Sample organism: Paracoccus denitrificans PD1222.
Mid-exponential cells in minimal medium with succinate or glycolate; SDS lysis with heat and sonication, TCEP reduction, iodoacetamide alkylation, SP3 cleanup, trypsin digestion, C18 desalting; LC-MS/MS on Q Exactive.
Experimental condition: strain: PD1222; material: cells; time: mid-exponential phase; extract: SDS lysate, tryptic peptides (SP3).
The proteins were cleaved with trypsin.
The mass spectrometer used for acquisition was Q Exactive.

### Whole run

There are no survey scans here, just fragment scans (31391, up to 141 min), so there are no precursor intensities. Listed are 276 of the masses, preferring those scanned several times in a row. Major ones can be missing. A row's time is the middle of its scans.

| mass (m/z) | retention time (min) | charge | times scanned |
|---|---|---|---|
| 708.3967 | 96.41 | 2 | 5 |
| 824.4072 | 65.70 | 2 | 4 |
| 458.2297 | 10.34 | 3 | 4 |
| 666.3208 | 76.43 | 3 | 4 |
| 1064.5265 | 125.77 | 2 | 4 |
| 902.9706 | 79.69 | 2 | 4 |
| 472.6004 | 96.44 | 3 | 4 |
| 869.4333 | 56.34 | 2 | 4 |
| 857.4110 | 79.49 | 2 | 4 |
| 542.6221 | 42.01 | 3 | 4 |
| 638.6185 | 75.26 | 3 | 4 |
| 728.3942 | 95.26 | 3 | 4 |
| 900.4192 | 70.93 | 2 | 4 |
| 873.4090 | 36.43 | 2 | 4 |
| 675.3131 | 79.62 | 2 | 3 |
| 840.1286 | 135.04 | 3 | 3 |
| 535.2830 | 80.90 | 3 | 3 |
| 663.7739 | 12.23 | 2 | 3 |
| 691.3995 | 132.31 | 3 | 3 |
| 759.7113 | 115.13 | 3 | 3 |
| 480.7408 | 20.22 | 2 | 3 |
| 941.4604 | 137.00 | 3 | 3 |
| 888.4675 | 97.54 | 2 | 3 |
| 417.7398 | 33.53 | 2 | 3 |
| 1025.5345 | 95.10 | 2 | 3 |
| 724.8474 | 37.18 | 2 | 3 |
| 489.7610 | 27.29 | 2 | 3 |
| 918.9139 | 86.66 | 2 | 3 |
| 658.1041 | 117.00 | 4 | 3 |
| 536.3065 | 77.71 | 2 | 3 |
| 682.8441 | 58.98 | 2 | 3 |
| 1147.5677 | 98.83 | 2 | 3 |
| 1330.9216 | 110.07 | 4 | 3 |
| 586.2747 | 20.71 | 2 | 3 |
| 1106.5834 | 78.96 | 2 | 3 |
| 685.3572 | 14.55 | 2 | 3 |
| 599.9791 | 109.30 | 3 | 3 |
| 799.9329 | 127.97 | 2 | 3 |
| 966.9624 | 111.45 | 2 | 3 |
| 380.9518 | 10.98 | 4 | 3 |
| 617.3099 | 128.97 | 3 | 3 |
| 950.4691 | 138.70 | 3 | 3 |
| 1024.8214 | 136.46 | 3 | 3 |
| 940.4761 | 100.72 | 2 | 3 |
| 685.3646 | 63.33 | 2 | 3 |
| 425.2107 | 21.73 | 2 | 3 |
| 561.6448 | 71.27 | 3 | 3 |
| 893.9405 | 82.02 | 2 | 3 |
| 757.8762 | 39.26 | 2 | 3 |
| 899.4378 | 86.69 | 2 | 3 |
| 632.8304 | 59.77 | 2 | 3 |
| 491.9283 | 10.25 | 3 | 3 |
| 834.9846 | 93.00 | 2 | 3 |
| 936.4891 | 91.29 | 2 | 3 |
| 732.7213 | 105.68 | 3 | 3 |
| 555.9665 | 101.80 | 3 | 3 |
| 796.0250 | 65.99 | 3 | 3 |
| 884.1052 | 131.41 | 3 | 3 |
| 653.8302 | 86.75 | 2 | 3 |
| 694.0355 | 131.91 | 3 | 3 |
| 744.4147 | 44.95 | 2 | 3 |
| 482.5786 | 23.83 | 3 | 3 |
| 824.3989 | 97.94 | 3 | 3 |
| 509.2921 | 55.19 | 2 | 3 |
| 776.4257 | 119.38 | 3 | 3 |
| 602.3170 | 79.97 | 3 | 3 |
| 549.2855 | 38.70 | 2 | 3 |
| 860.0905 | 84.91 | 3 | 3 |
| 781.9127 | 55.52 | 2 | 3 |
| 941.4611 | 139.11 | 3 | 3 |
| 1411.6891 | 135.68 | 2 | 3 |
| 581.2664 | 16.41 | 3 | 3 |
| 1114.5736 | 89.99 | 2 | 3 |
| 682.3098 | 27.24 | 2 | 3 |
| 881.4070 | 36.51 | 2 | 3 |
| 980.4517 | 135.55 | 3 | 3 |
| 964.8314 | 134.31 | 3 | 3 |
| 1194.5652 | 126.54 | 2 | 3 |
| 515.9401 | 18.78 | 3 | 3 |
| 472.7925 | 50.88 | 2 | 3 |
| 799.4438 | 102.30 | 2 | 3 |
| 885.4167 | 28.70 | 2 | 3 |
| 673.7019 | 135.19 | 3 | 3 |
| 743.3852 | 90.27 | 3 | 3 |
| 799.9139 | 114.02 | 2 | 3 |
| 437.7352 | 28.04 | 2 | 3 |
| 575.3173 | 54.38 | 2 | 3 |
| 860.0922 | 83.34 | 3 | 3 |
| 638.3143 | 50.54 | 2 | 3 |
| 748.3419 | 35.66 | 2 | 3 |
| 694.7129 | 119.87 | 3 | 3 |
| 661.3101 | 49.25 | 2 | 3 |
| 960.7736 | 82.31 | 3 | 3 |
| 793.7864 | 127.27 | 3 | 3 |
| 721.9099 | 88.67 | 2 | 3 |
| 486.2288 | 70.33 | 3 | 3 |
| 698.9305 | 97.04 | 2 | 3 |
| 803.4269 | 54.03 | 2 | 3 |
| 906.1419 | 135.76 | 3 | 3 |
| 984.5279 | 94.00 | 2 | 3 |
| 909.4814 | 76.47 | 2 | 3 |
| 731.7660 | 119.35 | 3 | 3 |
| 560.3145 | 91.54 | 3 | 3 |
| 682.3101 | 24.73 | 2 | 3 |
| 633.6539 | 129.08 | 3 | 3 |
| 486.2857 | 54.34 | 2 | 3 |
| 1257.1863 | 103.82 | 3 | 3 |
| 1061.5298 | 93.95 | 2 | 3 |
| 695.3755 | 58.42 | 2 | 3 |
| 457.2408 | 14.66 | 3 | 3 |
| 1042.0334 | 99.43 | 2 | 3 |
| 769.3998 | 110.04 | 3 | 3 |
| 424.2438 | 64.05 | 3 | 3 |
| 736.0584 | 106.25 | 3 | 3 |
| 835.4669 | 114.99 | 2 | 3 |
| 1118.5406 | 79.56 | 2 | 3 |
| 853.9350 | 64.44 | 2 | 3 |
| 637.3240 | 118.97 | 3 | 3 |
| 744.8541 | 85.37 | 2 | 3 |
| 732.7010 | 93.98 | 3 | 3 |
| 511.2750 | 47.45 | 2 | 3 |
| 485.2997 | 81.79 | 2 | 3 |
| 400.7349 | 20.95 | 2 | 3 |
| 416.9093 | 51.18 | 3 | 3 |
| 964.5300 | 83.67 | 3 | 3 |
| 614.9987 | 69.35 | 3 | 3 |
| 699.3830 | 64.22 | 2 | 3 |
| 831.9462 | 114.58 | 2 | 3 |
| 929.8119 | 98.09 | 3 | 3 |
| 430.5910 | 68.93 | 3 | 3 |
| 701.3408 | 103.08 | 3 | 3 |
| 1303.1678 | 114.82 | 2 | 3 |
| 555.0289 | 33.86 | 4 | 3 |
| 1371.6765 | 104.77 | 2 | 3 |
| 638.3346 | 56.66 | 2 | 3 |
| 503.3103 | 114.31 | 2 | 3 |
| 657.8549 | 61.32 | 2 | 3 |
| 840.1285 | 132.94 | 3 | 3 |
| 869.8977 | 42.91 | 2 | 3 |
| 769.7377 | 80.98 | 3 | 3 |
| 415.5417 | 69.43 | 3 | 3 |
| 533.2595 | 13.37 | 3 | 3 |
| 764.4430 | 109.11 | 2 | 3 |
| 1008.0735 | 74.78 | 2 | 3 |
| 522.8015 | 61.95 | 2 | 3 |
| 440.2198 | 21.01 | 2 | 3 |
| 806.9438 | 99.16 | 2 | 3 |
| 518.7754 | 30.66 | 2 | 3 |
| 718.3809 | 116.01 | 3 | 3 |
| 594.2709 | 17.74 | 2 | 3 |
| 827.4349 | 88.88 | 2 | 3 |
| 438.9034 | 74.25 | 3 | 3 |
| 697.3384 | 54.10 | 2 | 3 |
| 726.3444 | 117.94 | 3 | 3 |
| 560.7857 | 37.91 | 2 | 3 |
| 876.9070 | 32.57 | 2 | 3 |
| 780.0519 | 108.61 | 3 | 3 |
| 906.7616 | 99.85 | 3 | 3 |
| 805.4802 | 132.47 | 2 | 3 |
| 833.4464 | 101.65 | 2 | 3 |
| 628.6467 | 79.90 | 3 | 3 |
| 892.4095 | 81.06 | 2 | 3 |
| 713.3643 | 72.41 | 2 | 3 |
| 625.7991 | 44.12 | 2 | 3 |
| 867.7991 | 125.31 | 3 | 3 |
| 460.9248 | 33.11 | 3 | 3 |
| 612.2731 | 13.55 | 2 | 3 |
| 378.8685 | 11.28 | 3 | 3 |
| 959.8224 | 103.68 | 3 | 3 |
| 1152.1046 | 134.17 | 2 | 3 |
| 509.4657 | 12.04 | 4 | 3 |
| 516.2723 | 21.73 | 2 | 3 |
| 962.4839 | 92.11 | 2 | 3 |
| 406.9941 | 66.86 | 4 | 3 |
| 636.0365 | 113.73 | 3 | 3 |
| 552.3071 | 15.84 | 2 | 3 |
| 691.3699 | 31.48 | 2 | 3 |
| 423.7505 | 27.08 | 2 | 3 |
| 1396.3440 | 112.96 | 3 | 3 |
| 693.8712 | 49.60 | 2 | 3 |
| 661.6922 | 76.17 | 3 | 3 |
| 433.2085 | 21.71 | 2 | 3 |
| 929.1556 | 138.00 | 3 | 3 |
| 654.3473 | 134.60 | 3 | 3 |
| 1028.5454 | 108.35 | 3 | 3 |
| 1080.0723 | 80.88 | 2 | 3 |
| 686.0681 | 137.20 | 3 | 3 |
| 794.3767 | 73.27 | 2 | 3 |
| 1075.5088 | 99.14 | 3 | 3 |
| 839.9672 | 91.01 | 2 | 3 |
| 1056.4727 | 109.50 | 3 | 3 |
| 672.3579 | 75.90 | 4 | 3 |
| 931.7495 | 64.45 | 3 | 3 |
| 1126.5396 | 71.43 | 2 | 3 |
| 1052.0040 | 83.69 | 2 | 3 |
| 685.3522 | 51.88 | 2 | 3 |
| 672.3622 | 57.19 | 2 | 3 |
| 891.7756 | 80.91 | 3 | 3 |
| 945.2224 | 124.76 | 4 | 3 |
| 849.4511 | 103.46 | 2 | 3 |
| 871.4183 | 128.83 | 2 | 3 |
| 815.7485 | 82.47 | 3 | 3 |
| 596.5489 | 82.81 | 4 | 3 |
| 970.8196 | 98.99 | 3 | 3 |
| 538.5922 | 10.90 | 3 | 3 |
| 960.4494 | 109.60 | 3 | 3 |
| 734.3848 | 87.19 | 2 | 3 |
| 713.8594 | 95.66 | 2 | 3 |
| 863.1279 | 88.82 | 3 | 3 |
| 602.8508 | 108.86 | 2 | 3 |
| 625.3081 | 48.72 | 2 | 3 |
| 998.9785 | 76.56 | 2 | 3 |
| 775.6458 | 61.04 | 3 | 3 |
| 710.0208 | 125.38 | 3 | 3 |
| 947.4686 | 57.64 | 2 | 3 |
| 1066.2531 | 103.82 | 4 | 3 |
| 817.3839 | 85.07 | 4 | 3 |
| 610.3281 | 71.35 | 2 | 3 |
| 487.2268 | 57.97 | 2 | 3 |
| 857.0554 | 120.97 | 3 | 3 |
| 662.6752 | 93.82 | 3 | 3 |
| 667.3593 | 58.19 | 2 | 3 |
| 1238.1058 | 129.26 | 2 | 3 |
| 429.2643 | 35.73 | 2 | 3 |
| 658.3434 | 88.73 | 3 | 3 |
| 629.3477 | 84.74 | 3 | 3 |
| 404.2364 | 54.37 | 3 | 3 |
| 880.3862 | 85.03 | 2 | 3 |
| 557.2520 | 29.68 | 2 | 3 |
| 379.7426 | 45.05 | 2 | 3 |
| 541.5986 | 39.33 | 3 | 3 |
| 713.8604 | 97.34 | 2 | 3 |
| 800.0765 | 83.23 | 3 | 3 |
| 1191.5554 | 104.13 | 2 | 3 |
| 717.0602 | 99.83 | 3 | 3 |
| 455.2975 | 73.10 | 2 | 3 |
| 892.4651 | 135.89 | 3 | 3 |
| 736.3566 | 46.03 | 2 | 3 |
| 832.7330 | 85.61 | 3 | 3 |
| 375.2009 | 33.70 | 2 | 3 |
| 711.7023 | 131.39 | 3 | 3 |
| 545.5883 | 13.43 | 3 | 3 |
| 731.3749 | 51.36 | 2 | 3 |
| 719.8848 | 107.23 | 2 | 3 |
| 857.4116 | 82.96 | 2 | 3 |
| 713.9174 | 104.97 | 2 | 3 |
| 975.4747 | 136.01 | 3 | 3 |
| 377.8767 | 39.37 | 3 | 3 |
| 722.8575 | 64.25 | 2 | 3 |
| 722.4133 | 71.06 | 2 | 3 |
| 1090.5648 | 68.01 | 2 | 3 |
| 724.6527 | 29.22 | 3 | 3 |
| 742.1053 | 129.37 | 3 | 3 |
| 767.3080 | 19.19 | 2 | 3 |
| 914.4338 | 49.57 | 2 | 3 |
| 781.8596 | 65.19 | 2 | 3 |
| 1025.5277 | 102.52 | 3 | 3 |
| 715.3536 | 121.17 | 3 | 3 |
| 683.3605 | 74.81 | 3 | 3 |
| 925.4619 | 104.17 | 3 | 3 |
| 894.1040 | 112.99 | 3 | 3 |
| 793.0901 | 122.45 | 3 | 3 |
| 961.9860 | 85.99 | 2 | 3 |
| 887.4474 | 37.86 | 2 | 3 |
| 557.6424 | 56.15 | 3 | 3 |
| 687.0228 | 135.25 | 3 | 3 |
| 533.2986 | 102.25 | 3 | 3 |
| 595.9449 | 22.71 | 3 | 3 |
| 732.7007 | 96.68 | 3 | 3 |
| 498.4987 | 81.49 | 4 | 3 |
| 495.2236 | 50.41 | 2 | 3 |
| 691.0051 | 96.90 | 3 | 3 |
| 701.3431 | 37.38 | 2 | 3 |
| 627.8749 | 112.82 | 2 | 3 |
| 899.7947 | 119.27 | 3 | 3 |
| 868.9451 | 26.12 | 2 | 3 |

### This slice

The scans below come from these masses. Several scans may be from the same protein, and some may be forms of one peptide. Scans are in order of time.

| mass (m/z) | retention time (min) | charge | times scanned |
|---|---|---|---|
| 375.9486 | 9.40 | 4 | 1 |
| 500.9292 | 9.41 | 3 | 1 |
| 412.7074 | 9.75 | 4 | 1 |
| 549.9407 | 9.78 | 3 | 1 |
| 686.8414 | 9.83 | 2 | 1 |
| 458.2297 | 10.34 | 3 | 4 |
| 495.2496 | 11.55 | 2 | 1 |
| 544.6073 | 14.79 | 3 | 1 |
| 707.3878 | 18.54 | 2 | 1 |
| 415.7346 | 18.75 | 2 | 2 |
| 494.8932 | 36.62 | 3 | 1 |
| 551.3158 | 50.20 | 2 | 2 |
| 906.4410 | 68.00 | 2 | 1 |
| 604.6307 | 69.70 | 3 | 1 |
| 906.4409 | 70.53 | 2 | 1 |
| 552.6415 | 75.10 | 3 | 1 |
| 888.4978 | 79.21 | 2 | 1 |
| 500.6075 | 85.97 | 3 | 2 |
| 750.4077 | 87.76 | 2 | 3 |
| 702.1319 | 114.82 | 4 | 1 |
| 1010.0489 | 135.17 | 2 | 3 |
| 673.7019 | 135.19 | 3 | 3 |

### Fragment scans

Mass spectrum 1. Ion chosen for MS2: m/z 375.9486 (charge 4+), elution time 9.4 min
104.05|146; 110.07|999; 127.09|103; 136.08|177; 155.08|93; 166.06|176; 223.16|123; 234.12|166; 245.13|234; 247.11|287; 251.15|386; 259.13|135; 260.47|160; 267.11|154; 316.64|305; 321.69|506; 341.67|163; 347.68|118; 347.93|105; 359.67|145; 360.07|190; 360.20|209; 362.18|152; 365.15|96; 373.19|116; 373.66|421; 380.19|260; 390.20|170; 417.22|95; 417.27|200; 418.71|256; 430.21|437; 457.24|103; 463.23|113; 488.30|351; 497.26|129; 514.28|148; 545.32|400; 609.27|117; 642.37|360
Peptide: LHELHDNPGANRK (0.99)
Peak identities:
488.30: y4
545.32: y5
642.37: y6
321.69: y6 2+
463.23: y12 3+
347.68: y12 4+
251.15: b2
380.19: b3
373.19: b6 2+
430.21: b7 2+
223.16: a2
127.09: int PG-CO
155.08: int PG
267.11: int HE
110.07: immonium H
347.93: y12 4+ isotope

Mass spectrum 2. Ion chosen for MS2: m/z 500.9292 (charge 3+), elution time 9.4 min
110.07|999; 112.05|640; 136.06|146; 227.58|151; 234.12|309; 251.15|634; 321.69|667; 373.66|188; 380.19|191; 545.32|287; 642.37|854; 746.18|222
The same neutral mass as scan 1, at another charge and at about the same time. Shared peaks include scan 1's b2, b3, y5, y6 and y6 2+.
Peptide: LHELHDNPGANRK (0.90)
Peak identities:
545.32: y5
642.37: y6
321.69: y6 2+
251.15: b2
380.19: b3
110.07: immonium H

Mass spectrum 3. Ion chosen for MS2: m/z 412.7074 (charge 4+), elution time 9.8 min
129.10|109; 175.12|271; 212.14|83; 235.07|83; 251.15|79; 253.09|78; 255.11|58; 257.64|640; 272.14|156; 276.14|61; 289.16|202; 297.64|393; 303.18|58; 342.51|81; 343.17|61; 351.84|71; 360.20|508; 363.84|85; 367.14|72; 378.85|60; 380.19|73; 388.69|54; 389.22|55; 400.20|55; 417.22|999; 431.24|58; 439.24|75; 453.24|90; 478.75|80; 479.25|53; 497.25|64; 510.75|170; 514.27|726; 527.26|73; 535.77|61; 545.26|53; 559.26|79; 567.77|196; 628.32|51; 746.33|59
Peptide: M[+15.9949]KLHELHDNPGANR (0.99)
Peak identities:
175.12: y1
289.16: y2
360.20: y3
417.22: y4
514.27: y5
257.64: y5 2+
628.32: y6
497.25: y9 2+
276.14: b2
389.22: b3
453.24: b7 2+
510.75: b8 2+
567.77: b9 2+
378.85: b9 3+
272.14: y2-NH3
343.17: y3-NH3
400.20: y4-NH3
212.14: b2-CH4SO
559.26: b9-NH3 2+
251.15: int LH
253.09: int HD
367.14: int HDN
380.19: int LHE

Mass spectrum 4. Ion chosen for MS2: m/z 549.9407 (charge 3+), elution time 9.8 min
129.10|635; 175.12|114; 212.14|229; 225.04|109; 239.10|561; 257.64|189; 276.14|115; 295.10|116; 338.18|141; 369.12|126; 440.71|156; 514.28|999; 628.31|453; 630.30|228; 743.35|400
Same neutral mass as scan 3, in a different charge state and at about the same time. Recurring here: scan 3's b2, y1, y5, y5 2+ and y6.
Peptide: M[+15.9949]KLHELHDNPGANR (0.99)
Peak identities:
175.12: y1
514.28: y5
257.64: y5 2+
628.31: y6
743.35: y7
440.71: y8 2+
630.30: y11 2+
276.14: b2
212.14: b2-CH4SO

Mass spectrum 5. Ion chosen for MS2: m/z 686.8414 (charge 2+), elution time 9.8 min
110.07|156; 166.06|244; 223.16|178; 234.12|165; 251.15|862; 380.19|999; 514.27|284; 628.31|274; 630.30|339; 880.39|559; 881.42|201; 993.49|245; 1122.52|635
Compared with scan 1, the neutral mass is about 128.10 Da lighter. Shared peaks include that scan's b2 and b3. Shifted by that mass: that scan's y6 to 514.27 (y5 here).
Peptide: LHELHDNPGANR (0.99)
Peak identities:
514.27: y5
628.31: y6
880.39: y8
993.49: y9
1122.52: y10
630.30: y11 2+
251.15: b2
380.19: b3
223.16: a2
110.07: immonium H

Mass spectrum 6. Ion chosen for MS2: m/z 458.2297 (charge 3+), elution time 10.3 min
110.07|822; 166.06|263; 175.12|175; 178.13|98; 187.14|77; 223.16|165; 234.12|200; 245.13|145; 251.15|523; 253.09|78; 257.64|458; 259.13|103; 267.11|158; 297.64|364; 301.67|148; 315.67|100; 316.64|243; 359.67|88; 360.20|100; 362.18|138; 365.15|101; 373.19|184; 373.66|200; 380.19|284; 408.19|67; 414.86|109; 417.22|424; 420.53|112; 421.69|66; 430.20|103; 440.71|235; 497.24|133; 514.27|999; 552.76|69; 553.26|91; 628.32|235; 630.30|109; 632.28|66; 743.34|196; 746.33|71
Same neutral mass as scan 5, in a different charge state. The peaks in common include scan 5's b2, b3, y5, y6 and y11 2+.
Peptide: LHELHDNPGANR (0.99)
Peak identities:
175.12: y1
360.20: y3
417.22: y4
514.27: y5
257.64: y5 2+
628.32: y6
743.34: y7
440.71: y8 2+
497.24: y9 2+
630.30: y11 2+
420.53: y11 3+
251.15: b2
380.19: b3
315.67: b5 2+
373.19: b6 2+
430.20: b7 2+
552.76: y10-H2O 2+
553.26: y10-NH3 2+
362.18: b3-H2O
421.69: b7-NH3 2+
223.16: a2
253.09: int HD
267.11: int HE
110.07: immonium H

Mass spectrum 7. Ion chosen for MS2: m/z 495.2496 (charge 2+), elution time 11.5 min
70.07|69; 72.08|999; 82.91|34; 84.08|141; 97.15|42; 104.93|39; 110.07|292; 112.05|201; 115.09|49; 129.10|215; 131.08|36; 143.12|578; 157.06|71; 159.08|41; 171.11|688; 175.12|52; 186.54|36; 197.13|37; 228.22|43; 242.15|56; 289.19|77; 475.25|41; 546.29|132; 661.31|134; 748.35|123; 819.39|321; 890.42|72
Peptide: VAASDAADAAK (0.99)
Peak identities:
289.19: y3
475.25: y5
546.29: y6
661.31: y7
748.35: y8
819.39: y9
890.42: y10
171.11: b2
242.15: b3
129.10: y1-H2O
143.12: a2
131.08: int AS-CO
159.08: int AS
72.08: immonium V
84.08: immonium K-NH3

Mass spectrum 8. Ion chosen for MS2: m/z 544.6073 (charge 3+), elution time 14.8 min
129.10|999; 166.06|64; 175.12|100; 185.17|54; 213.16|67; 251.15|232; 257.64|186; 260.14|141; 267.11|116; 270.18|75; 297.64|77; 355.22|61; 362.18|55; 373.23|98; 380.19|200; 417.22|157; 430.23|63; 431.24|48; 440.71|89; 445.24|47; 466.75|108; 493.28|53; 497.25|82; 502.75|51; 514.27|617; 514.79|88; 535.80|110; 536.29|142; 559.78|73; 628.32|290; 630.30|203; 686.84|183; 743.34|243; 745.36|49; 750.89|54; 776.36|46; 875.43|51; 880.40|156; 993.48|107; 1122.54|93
Relative to scan 4, the neutral mass is about 16.00 Da lighter. The peaks in common include that scan's y1, y5, y5 2+, y6, y7, y8 2+ and y11 2+. Moved by the same mass: scan 4's b2 to 260.14.
Peptide: MKLHELHDNPGANR (0.99)
Peak identities:
175.12: y1
417.22: y4
514.27: y5
257.64: y5 2+
628.32: y6
743.34: y7
880.40: y8
440.71: y8 2+
993.48: y9
497.25: y9 2+
1122.54: y10
630.30: y11 2+
686.84: y12 2+
750.89: y13 2+
260.14: b2
373.23: b3
445.24: b7 2+
502.75: b8 2+
559.78: b9 2+
355.22: b3-H2O
251.15: int LH
267.11: int HE
362.18: int LHE-H2O
380.19: int LHE
493.28: int LHEL

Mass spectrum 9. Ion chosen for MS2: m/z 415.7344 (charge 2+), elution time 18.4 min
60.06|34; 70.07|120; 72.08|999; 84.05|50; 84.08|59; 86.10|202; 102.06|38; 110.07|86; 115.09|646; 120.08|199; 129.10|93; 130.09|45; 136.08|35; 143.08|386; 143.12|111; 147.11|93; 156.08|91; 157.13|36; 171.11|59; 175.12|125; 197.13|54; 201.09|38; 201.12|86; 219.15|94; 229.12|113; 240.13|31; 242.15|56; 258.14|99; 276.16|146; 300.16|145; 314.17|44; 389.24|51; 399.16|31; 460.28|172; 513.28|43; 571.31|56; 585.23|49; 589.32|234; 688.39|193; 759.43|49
Peptide: AAVEAIEK (0.99)
Peak identities:
147.11: y1
276.16: y2
389.24: y3
460.28: y4
589.32: y5
688.39: y6
759.43: y7
143.08: b2
242.15: b3
129.10: y1-H2O
130.09: y1-NH3
258.14: y2-H2O
571.31: y5-H2O
115.09: a2
143.12: int AV-CO
171.11: int AV
201.09: int EA
201.12: int VE-CO
229.12: int VE
300.16: int AVE
314.17: int EAI
72.08: immonium V
84.05: immonium E-H2O
84.08: immonium K-NH3
86.10: immonium L/I
102.06: immonium E

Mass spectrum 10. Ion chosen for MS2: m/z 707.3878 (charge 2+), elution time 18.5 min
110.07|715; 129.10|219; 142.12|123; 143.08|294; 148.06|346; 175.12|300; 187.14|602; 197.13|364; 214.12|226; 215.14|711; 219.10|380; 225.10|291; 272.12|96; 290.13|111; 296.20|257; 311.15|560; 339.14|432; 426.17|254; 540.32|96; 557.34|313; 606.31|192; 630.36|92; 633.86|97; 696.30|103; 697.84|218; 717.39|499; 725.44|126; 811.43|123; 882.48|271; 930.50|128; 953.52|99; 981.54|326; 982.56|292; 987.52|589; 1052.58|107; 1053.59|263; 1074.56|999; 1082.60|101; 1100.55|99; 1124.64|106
Peptide: ITVSRPAKEAAAAE (0.99)
Peak identities:
148.06: y1
219.10: y2
290.13: y3
1100.55: y11
215.14: b2
557.34: b5
725.44: b7
982.56: b9
1053.59: b10
1124.64: b11
633.86: b13 2+
272.12: y3-H2O
197.13: b2-H2O
296.20: b3-H2O
540.32: b5-NH3
187.14: a2
214.12: int AAA

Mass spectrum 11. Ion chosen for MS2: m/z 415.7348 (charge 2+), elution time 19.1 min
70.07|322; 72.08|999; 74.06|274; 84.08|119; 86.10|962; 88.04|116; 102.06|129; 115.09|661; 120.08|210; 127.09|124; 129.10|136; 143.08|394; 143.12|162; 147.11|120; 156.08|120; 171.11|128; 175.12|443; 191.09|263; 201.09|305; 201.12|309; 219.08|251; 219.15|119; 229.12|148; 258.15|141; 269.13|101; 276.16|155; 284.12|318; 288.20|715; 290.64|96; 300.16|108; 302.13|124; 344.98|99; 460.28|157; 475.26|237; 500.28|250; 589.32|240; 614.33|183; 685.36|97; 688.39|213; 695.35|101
The same precursor as scan 9. The peaks in common include scan 9's b2, y1, y2, y4, y5 and y6.
Peptide: AAVEAIEK (0.99)
Peak identities:
147.11: y1
276.16: y2
460.28: y4
589.32: y5
688.39: y6
143.08: b2
129.10: y1-H2O
258.15: y2-H2O
115.09: a2
300.16: int AVE
72.08: immonium V
84.08: immonium K-NH3
86.10: immonium L/I
102.06: immonium E

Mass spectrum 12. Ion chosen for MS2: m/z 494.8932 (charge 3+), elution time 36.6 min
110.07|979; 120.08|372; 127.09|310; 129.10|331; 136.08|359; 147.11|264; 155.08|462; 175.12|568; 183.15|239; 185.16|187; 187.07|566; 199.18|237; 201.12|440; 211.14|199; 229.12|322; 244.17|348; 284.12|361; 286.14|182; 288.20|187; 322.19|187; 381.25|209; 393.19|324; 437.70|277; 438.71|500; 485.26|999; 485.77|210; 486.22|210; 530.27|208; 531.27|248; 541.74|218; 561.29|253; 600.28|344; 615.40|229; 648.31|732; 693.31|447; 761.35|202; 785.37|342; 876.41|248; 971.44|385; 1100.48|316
Peptide: PGEVEGEHYYFR (0.90)
Peak identities:
175.12: y1
322.19: y2
648.31: y4
785.37: y5
393.19: y5 2+
971.44: y7
486.22: y7 2+
1100.48: y8
600.28: y9 2+
693.31: y11 2+
155.08: b2
284.12: b3
541.74: y8-H2O 2+
127.09: a2
187.07: int GE
201.12: int EV-CO
229.12: int EV
286.14: int GEV
110.07: immonium H
120.08: immonium F
136.08: immonium Y

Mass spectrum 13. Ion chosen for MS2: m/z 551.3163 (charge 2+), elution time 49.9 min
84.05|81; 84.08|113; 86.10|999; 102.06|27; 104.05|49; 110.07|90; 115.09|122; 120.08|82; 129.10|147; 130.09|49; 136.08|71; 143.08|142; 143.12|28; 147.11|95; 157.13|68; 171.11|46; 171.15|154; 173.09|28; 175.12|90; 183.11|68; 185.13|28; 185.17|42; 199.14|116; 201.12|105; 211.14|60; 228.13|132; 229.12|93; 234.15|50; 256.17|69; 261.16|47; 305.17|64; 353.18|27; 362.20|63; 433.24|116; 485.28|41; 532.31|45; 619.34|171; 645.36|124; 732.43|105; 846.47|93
Peptide: AALNLSVAGASK (0.99)
Peak identities:
147.11: y1
234.15: y2
362.20: y4
433.24: y5
532.31: y6
619.34: y7
732.43: y8
846.47: y9
143.08: b2
256.17: b3
129.10: y1-H2O
130.09: y1-NH3
353.18: b4-NH3
115.09: a2
143.12: int VA-CO
157.13: int AL-CO
171.11: int VA
183.11: int LS-H2O
185.13: int AL
201.12: int LS
228.13: int LN
84.08: immonium K-NH3
86.10: immonium L/I

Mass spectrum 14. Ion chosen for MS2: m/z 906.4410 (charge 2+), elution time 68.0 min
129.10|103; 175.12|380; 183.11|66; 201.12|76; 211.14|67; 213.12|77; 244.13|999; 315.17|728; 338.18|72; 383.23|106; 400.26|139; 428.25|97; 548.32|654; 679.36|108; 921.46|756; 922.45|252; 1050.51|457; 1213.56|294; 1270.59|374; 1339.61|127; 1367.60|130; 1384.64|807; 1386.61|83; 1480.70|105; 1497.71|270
Peptide: SGVALNGYEGGQMPLYR (0.99)
Peak identities:
175.12: y1
338.18: y2
548.32: y4
679.36: y5
921.46: y8
1050.51: y9
1213.56: y10
1270.59: y11
1384.64: y12
1497.71: y13
244.13: b3
315.17: b4
428.25: b5
1367.60: y12-NH3
1480.70: y13-NH3
400.26: a5
211.14: int PL

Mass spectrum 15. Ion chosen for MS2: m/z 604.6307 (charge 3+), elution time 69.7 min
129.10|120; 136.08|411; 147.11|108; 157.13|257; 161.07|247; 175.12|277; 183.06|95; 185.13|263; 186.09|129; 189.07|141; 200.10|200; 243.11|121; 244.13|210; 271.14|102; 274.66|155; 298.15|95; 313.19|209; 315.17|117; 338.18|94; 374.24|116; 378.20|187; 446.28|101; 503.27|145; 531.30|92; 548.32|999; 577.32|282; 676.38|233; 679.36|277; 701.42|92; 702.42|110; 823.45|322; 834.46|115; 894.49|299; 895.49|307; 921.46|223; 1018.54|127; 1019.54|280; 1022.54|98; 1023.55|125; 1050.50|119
Same neutral mass as scan 14, in a different charge state, but 2 min later. The peaks in common include that scan's b3, b4, y1, y2, y4, y5, y8 and y9.
Peptide: SGVALNGYEGGQMPLYR (0.99)
Peak identities:
175.12: y1
338.18: y2
548.32: y4
274.66: y4 2+
679.36: y5
921.46: y8
1050.50: y9
244.13: b3
315.17: b4
531.30: y4-NH3
243.11: int GGQ
136.08: immonium Y
Probable second peptide in the scan: IAQAFVMTGIR, charge 2, m/z 603.84; its peaks: b2 185.13, b3 313.19, y4 446.28, y5 577.32, y6 676.38, y7 823.45, y8 894.49, y9 1022.54

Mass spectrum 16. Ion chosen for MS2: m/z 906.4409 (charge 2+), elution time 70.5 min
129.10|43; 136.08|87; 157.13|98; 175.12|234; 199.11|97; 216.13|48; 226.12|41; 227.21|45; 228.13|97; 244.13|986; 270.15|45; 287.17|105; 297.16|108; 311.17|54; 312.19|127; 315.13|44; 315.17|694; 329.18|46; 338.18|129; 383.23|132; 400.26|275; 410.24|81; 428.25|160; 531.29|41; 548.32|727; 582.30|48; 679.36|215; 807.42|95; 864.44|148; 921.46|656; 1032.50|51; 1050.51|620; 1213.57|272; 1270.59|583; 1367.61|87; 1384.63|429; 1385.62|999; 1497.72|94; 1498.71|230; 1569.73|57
The same precursor as scan 14, but 3 min later. The peaks in common include that scan's y4, y5, y8, y9, y10, y11, y12 and y13.
Peptide: SGVALNGYEGGQMPLYR (0.99)
Peak identities:
175.12: y1
338.18: y2
548.32: y4
679.36: y5
807.42: y6
864.44: y7
921.46: y8
1050.51: y9
1213.57: y10
1270.59: y11
1384.63: y12
1497.72: y13
244.13: b3
315.17: b4
428.25: b5
531.29: y4-NH3
1032.50: y9-H2O
1367.61: y12-NH3
226.12: b3-H2O
297.16: b4-H2O
410.24: b5-H2O
216.13: a3
287.17: a4
400.26: a5
228.13: int LN
136.08: immonium Y

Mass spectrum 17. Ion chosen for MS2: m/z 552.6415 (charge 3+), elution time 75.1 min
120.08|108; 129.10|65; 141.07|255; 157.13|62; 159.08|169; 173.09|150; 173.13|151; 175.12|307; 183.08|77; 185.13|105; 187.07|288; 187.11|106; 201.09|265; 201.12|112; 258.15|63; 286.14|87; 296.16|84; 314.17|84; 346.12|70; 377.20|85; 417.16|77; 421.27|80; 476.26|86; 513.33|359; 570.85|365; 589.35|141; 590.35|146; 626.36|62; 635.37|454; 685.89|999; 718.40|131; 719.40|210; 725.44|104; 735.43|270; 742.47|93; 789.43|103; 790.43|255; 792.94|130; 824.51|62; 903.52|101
Peptide: ADVTEDALVAAGVIRR (0.99)
Peak identities:
175.12: y1
742.47: y7
421.27: y8 2+
513.33: y10 2+
570.85: y11 2+
635.37: y12 2+
685.89: y13 2+
735.43: y14 2+
792.94: y15 2+
187.07: b2
286.14: b3
725.44: y7-NH3
824.51: y8-NH3
626.36: y12-H2O 2+
159.08: a2
258.15: a3
157.13: int AL-CO
173.13: int VT-CO
185.13: int AL
201.12: int VT
346.12: int TED
417.16: int TEDA

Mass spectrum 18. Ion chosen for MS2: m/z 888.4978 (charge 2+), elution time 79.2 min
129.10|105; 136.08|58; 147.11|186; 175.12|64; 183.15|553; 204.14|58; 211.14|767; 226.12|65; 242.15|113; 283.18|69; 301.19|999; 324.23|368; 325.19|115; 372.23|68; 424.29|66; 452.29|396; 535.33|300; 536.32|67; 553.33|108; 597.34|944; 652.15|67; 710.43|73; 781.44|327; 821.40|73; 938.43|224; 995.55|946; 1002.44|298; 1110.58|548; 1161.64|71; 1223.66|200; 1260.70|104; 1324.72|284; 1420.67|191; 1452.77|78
Peptide: PLLQTIDPSTLPAGAPGK (0.99)
Peak identities:
147.11: y1
204.14: y2
301.19: y3
372.23: y4
597.34: y7
995.55: y11
1110.58: y12
1223.66: y13
1324.72: y14
1452.77: y15
211.14: b2
324.23: b3
452.29: b4
553.33: b5
781.44: b7
129.10: y1-H2O
283.18: y3-H2O
535.33: b5-H2O
183.15: a2
226.12: int PAG
242.15: int LQ

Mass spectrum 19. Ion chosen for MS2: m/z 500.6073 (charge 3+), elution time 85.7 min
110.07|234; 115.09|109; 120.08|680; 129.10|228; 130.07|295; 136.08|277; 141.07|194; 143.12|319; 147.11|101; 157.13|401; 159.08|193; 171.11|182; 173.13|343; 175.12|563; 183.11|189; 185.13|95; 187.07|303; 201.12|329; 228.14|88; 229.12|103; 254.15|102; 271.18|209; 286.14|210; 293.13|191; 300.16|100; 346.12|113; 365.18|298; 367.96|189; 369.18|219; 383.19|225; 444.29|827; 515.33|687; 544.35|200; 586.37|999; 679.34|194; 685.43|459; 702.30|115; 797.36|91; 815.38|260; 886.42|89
Relative to scan 17, the neutral mass is about 156.10 Da lighter. The peaks in common include that scan's b2, b3 and y1. Moved by the same mass: that scan's y7 to 586.37 (y6 here).
Peptide: ADVTEDALVAAGVIR (0.99)
Peak identities:
175.12: y1
444.29: y4
515.33: y5
586.37: y6
685.43: y7
187.07: b2
286.14: b3
702.30: b7
815.38: b8
271.18: y2-NH3
369.18: b4-H2O
797.36: b8-H2O
159.08: a2
143.12: int VA-CO
157.13: int AL-CO
171.11: int VA
173.13: int VT-CO
183.11: int VT-H2O
185.13: int AL
201.12: int VT
228.14: int AGV
300.16: int DAL
346.12: int TED

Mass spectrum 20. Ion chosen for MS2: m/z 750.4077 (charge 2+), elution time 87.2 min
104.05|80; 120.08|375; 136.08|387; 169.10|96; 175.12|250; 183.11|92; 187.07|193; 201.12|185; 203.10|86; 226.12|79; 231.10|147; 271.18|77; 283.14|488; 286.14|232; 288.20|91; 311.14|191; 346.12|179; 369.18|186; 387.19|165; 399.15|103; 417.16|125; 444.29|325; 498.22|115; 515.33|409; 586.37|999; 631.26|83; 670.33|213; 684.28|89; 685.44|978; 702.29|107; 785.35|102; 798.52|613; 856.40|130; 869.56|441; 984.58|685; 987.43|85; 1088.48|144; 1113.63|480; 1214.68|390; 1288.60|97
The same neutral mass as scan 19, at another charge, but 2 min later. Shared peaks include scan 19's b2, b3, b7, y1, y4, y5, y6 and y7.
Peptide: ADVTEDALVAAGVIR (0.99)
Peak identities:
175.12: y1
288.20: y2
444.29: y4
515.33: y5
586.37: y6
685.44: y7
798.52: y8
869.56: y9
984.58: y10
1113.63: y11
1214.68: y12
187.07: b2
286.14: b3
387.19: b4
631.26: b6
702.29: b7
271.18: y2-NH3
369.18: b4-H2O
498.22: b5-H2O
684.28: b7-H2O
183.11: int VT-H2O
201.12: int VT
203.10: int TE-CO
231.10: int TE
346.12: int TED
417.16: int TEDA

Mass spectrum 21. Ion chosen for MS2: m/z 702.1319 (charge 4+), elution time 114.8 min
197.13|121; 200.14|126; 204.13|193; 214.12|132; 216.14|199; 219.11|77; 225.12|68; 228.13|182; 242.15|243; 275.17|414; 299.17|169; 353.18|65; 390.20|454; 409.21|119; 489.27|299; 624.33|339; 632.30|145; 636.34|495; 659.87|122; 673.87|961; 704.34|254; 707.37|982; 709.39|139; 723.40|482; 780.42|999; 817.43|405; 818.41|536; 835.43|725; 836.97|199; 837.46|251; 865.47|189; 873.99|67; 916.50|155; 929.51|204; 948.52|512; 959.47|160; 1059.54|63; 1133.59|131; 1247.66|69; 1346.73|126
Peptide: GFSKPNRLEFAVVNLGQLQAFVDAGK (0.99)
Peak identities:
204.13: y2
275.17: y3
390.20: y4
489.27: y5
636.34: y6
707.37: y7
835.43: y8
948.52: y9
1133.59: y11
1247.66: b11
624.33: b11 2+
1346.73: b12
673.87: b12 2+
723.40: b13 2+
780.42: b14 2+
836.97: b15 2+
865.47: b16 2+
929.51: b17 2+
817.43: y8-H2O
818.41: y8-NH3
409.21: y8-H2O 2+
1059.54: y10-NH3
200.14: int NL-CO
214.12: int VN
216.14: int SK
219.11: int FA
228.13: int NL
242.15: int QL
299.17: int LGQ
837.46: b15 2+ isotope

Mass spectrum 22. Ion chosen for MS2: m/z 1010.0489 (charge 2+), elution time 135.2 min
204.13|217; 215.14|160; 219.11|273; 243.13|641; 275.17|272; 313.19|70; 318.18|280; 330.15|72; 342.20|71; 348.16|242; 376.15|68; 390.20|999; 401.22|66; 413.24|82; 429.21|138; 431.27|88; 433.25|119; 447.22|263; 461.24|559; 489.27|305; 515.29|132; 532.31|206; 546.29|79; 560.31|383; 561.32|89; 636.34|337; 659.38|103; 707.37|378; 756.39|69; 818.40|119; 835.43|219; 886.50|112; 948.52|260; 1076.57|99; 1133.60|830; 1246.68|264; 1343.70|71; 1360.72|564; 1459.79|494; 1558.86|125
Against scan 21, the neutral mass is about 786.42 Da lighter. The peaks in common include that scan's y2, y3, y5, y6, y7, y8, y9 and y11. Shifted by that mass: that scan's b11 to 461.24 (b4 here), b12 to 560.31 (b5 here).
Peptide: LEFAVVNLGQLQAFVDAGK (0.99)
Peak identities:
204.13: y2
275.17: y3
489.27: y5
636.34: y6
707.37: y7
835.43: y8
948.52: y9
1076.57: y10
1133.60: y11
1246.68: y12
1360.72: y13
1459.79: y14
1558.86: y15
243.13: b2
390.20: b3
461.24: b4
560.31: b5
659.38: b6
886.50: b8
818.40: y8-NH3
1343.70: y13-NH3
756.39: b7-NH3
215.14: a2
433.25: a4
532.31: a5
219.11: int FA
313.19: int VVN
318.18: int FAV
330.15: int EFA-H2O
348.16: int EFA
447.22: int EFAV

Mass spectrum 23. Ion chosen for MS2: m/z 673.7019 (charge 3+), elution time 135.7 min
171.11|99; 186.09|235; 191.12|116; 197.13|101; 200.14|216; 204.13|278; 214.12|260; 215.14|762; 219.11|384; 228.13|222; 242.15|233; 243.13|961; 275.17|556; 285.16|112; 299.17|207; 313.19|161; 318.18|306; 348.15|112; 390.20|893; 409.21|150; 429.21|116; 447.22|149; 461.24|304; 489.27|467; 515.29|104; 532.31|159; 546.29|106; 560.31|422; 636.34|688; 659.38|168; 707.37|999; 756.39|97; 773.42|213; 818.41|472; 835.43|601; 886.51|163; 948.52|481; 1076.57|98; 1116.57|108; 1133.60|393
The same neutral mass as scan 22, at another charge. Shared peaks include that scan's y3, y5, y6, y7, y8, y9, y10 and y11.
Peptide: LEFAVVNLGQLQAFVDAGK (0.99)
Peak identities:
204.13: y2
275.17: y3
489.27: y5
636.34: y6
707.37: y7
835.43: y8
948.52: y9
1076.57: y10
1133.60: y11
243.13: b2
390.20: b3
461.24: b4
560.31: b5
659.38: b6
773.42: b7
886.51: b8
818.41: y8-NH3
409.21: y8-H2O 2+
1116.57: y11-NH3
756.39: b7-NH3
215.14: a2
532.31: a5
171.11: int AV
186.09: int GQ
191.12: int FA-CO
200.14: int NL-CO
214.12: int VN
219.11: int FA
228.13: int NL
242.15: int QL
285.16: int NLG
299.17: int LGQ
313.19: int VVN
318.18: int FAV
348.15: int EFA
447.22: int EFAV

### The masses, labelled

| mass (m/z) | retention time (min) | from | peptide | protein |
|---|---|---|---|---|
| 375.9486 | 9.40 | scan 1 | LHELHDNPGANRK | rplO |
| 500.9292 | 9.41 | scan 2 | LHELHDNPGANRK | rplO |
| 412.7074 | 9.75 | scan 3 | M[+15.9949]KLHELHDNPGANR | rplO |
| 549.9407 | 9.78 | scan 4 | M[+15.9949]KLHELHDNPGANR | rplO |
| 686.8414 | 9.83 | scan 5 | LHELHDNPGANR | rplO |
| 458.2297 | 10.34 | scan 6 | LHELHDNPGANR | rplO |
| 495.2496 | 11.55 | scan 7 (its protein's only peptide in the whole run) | VAASDAADAAK | Uncharacterized protein (A1B6V5) (rests on one peptide) |
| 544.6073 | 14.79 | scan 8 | MKLHELHDNPGANR | rplO |
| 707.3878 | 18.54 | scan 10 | ITVSRPAKEAAAAE | rplO |
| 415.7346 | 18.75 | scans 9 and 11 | AAVEAIEK | rplO |
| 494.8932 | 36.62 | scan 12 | PGEVEGEHYYFR | - |
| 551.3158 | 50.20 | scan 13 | AALNLSVAGASK | rplO |
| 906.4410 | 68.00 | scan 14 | SGVALNGYEGGQMPLYR | rplO |
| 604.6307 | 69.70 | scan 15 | SGVALNGYEGGQMPLYR | rplO |
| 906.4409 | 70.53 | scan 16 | SGVALNGYEGGQMPLYR | rplO |
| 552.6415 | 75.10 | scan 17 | ADVTEDALVAAGVIRR | rplO |
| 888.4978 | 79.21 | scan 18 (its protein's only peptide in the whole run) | PLLQTIDPSTLPAGAPGK | (S)-ureidoglycine aminohydrolase cupin domain-containing protein (A1BBY2) (rests on one peptide) |
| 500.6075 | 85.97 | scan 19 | ADVTEDALVAAGVIR | rplO |
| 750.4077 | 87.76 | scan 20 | ADVTEDALVAAGVIR | rplO |
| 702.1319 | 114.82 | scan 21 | GFSKPNRLEFAVVNLGQLQAFVDAGK | rplO |
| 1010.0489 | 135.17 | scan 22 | LEFAVVNLGQLQAFVDAGK | rplO |
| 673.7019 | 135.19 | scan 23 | LEFAVVNLGQLQAFVDAGK | rplO |

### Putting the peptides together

- Scans 1, 2, 3, 4, 5, 6, 8, 9, 10, 11, 13, 14, 15, 16, 17, 19, 20, 21, 22 and 23: 11 peptides of Large ribosomal subunit protein uL15 (rplO, A1B047). These scans cover residues 1-15, 42-58, 64-89, 94-109, 124-143 and 148-161 of its 161 residues.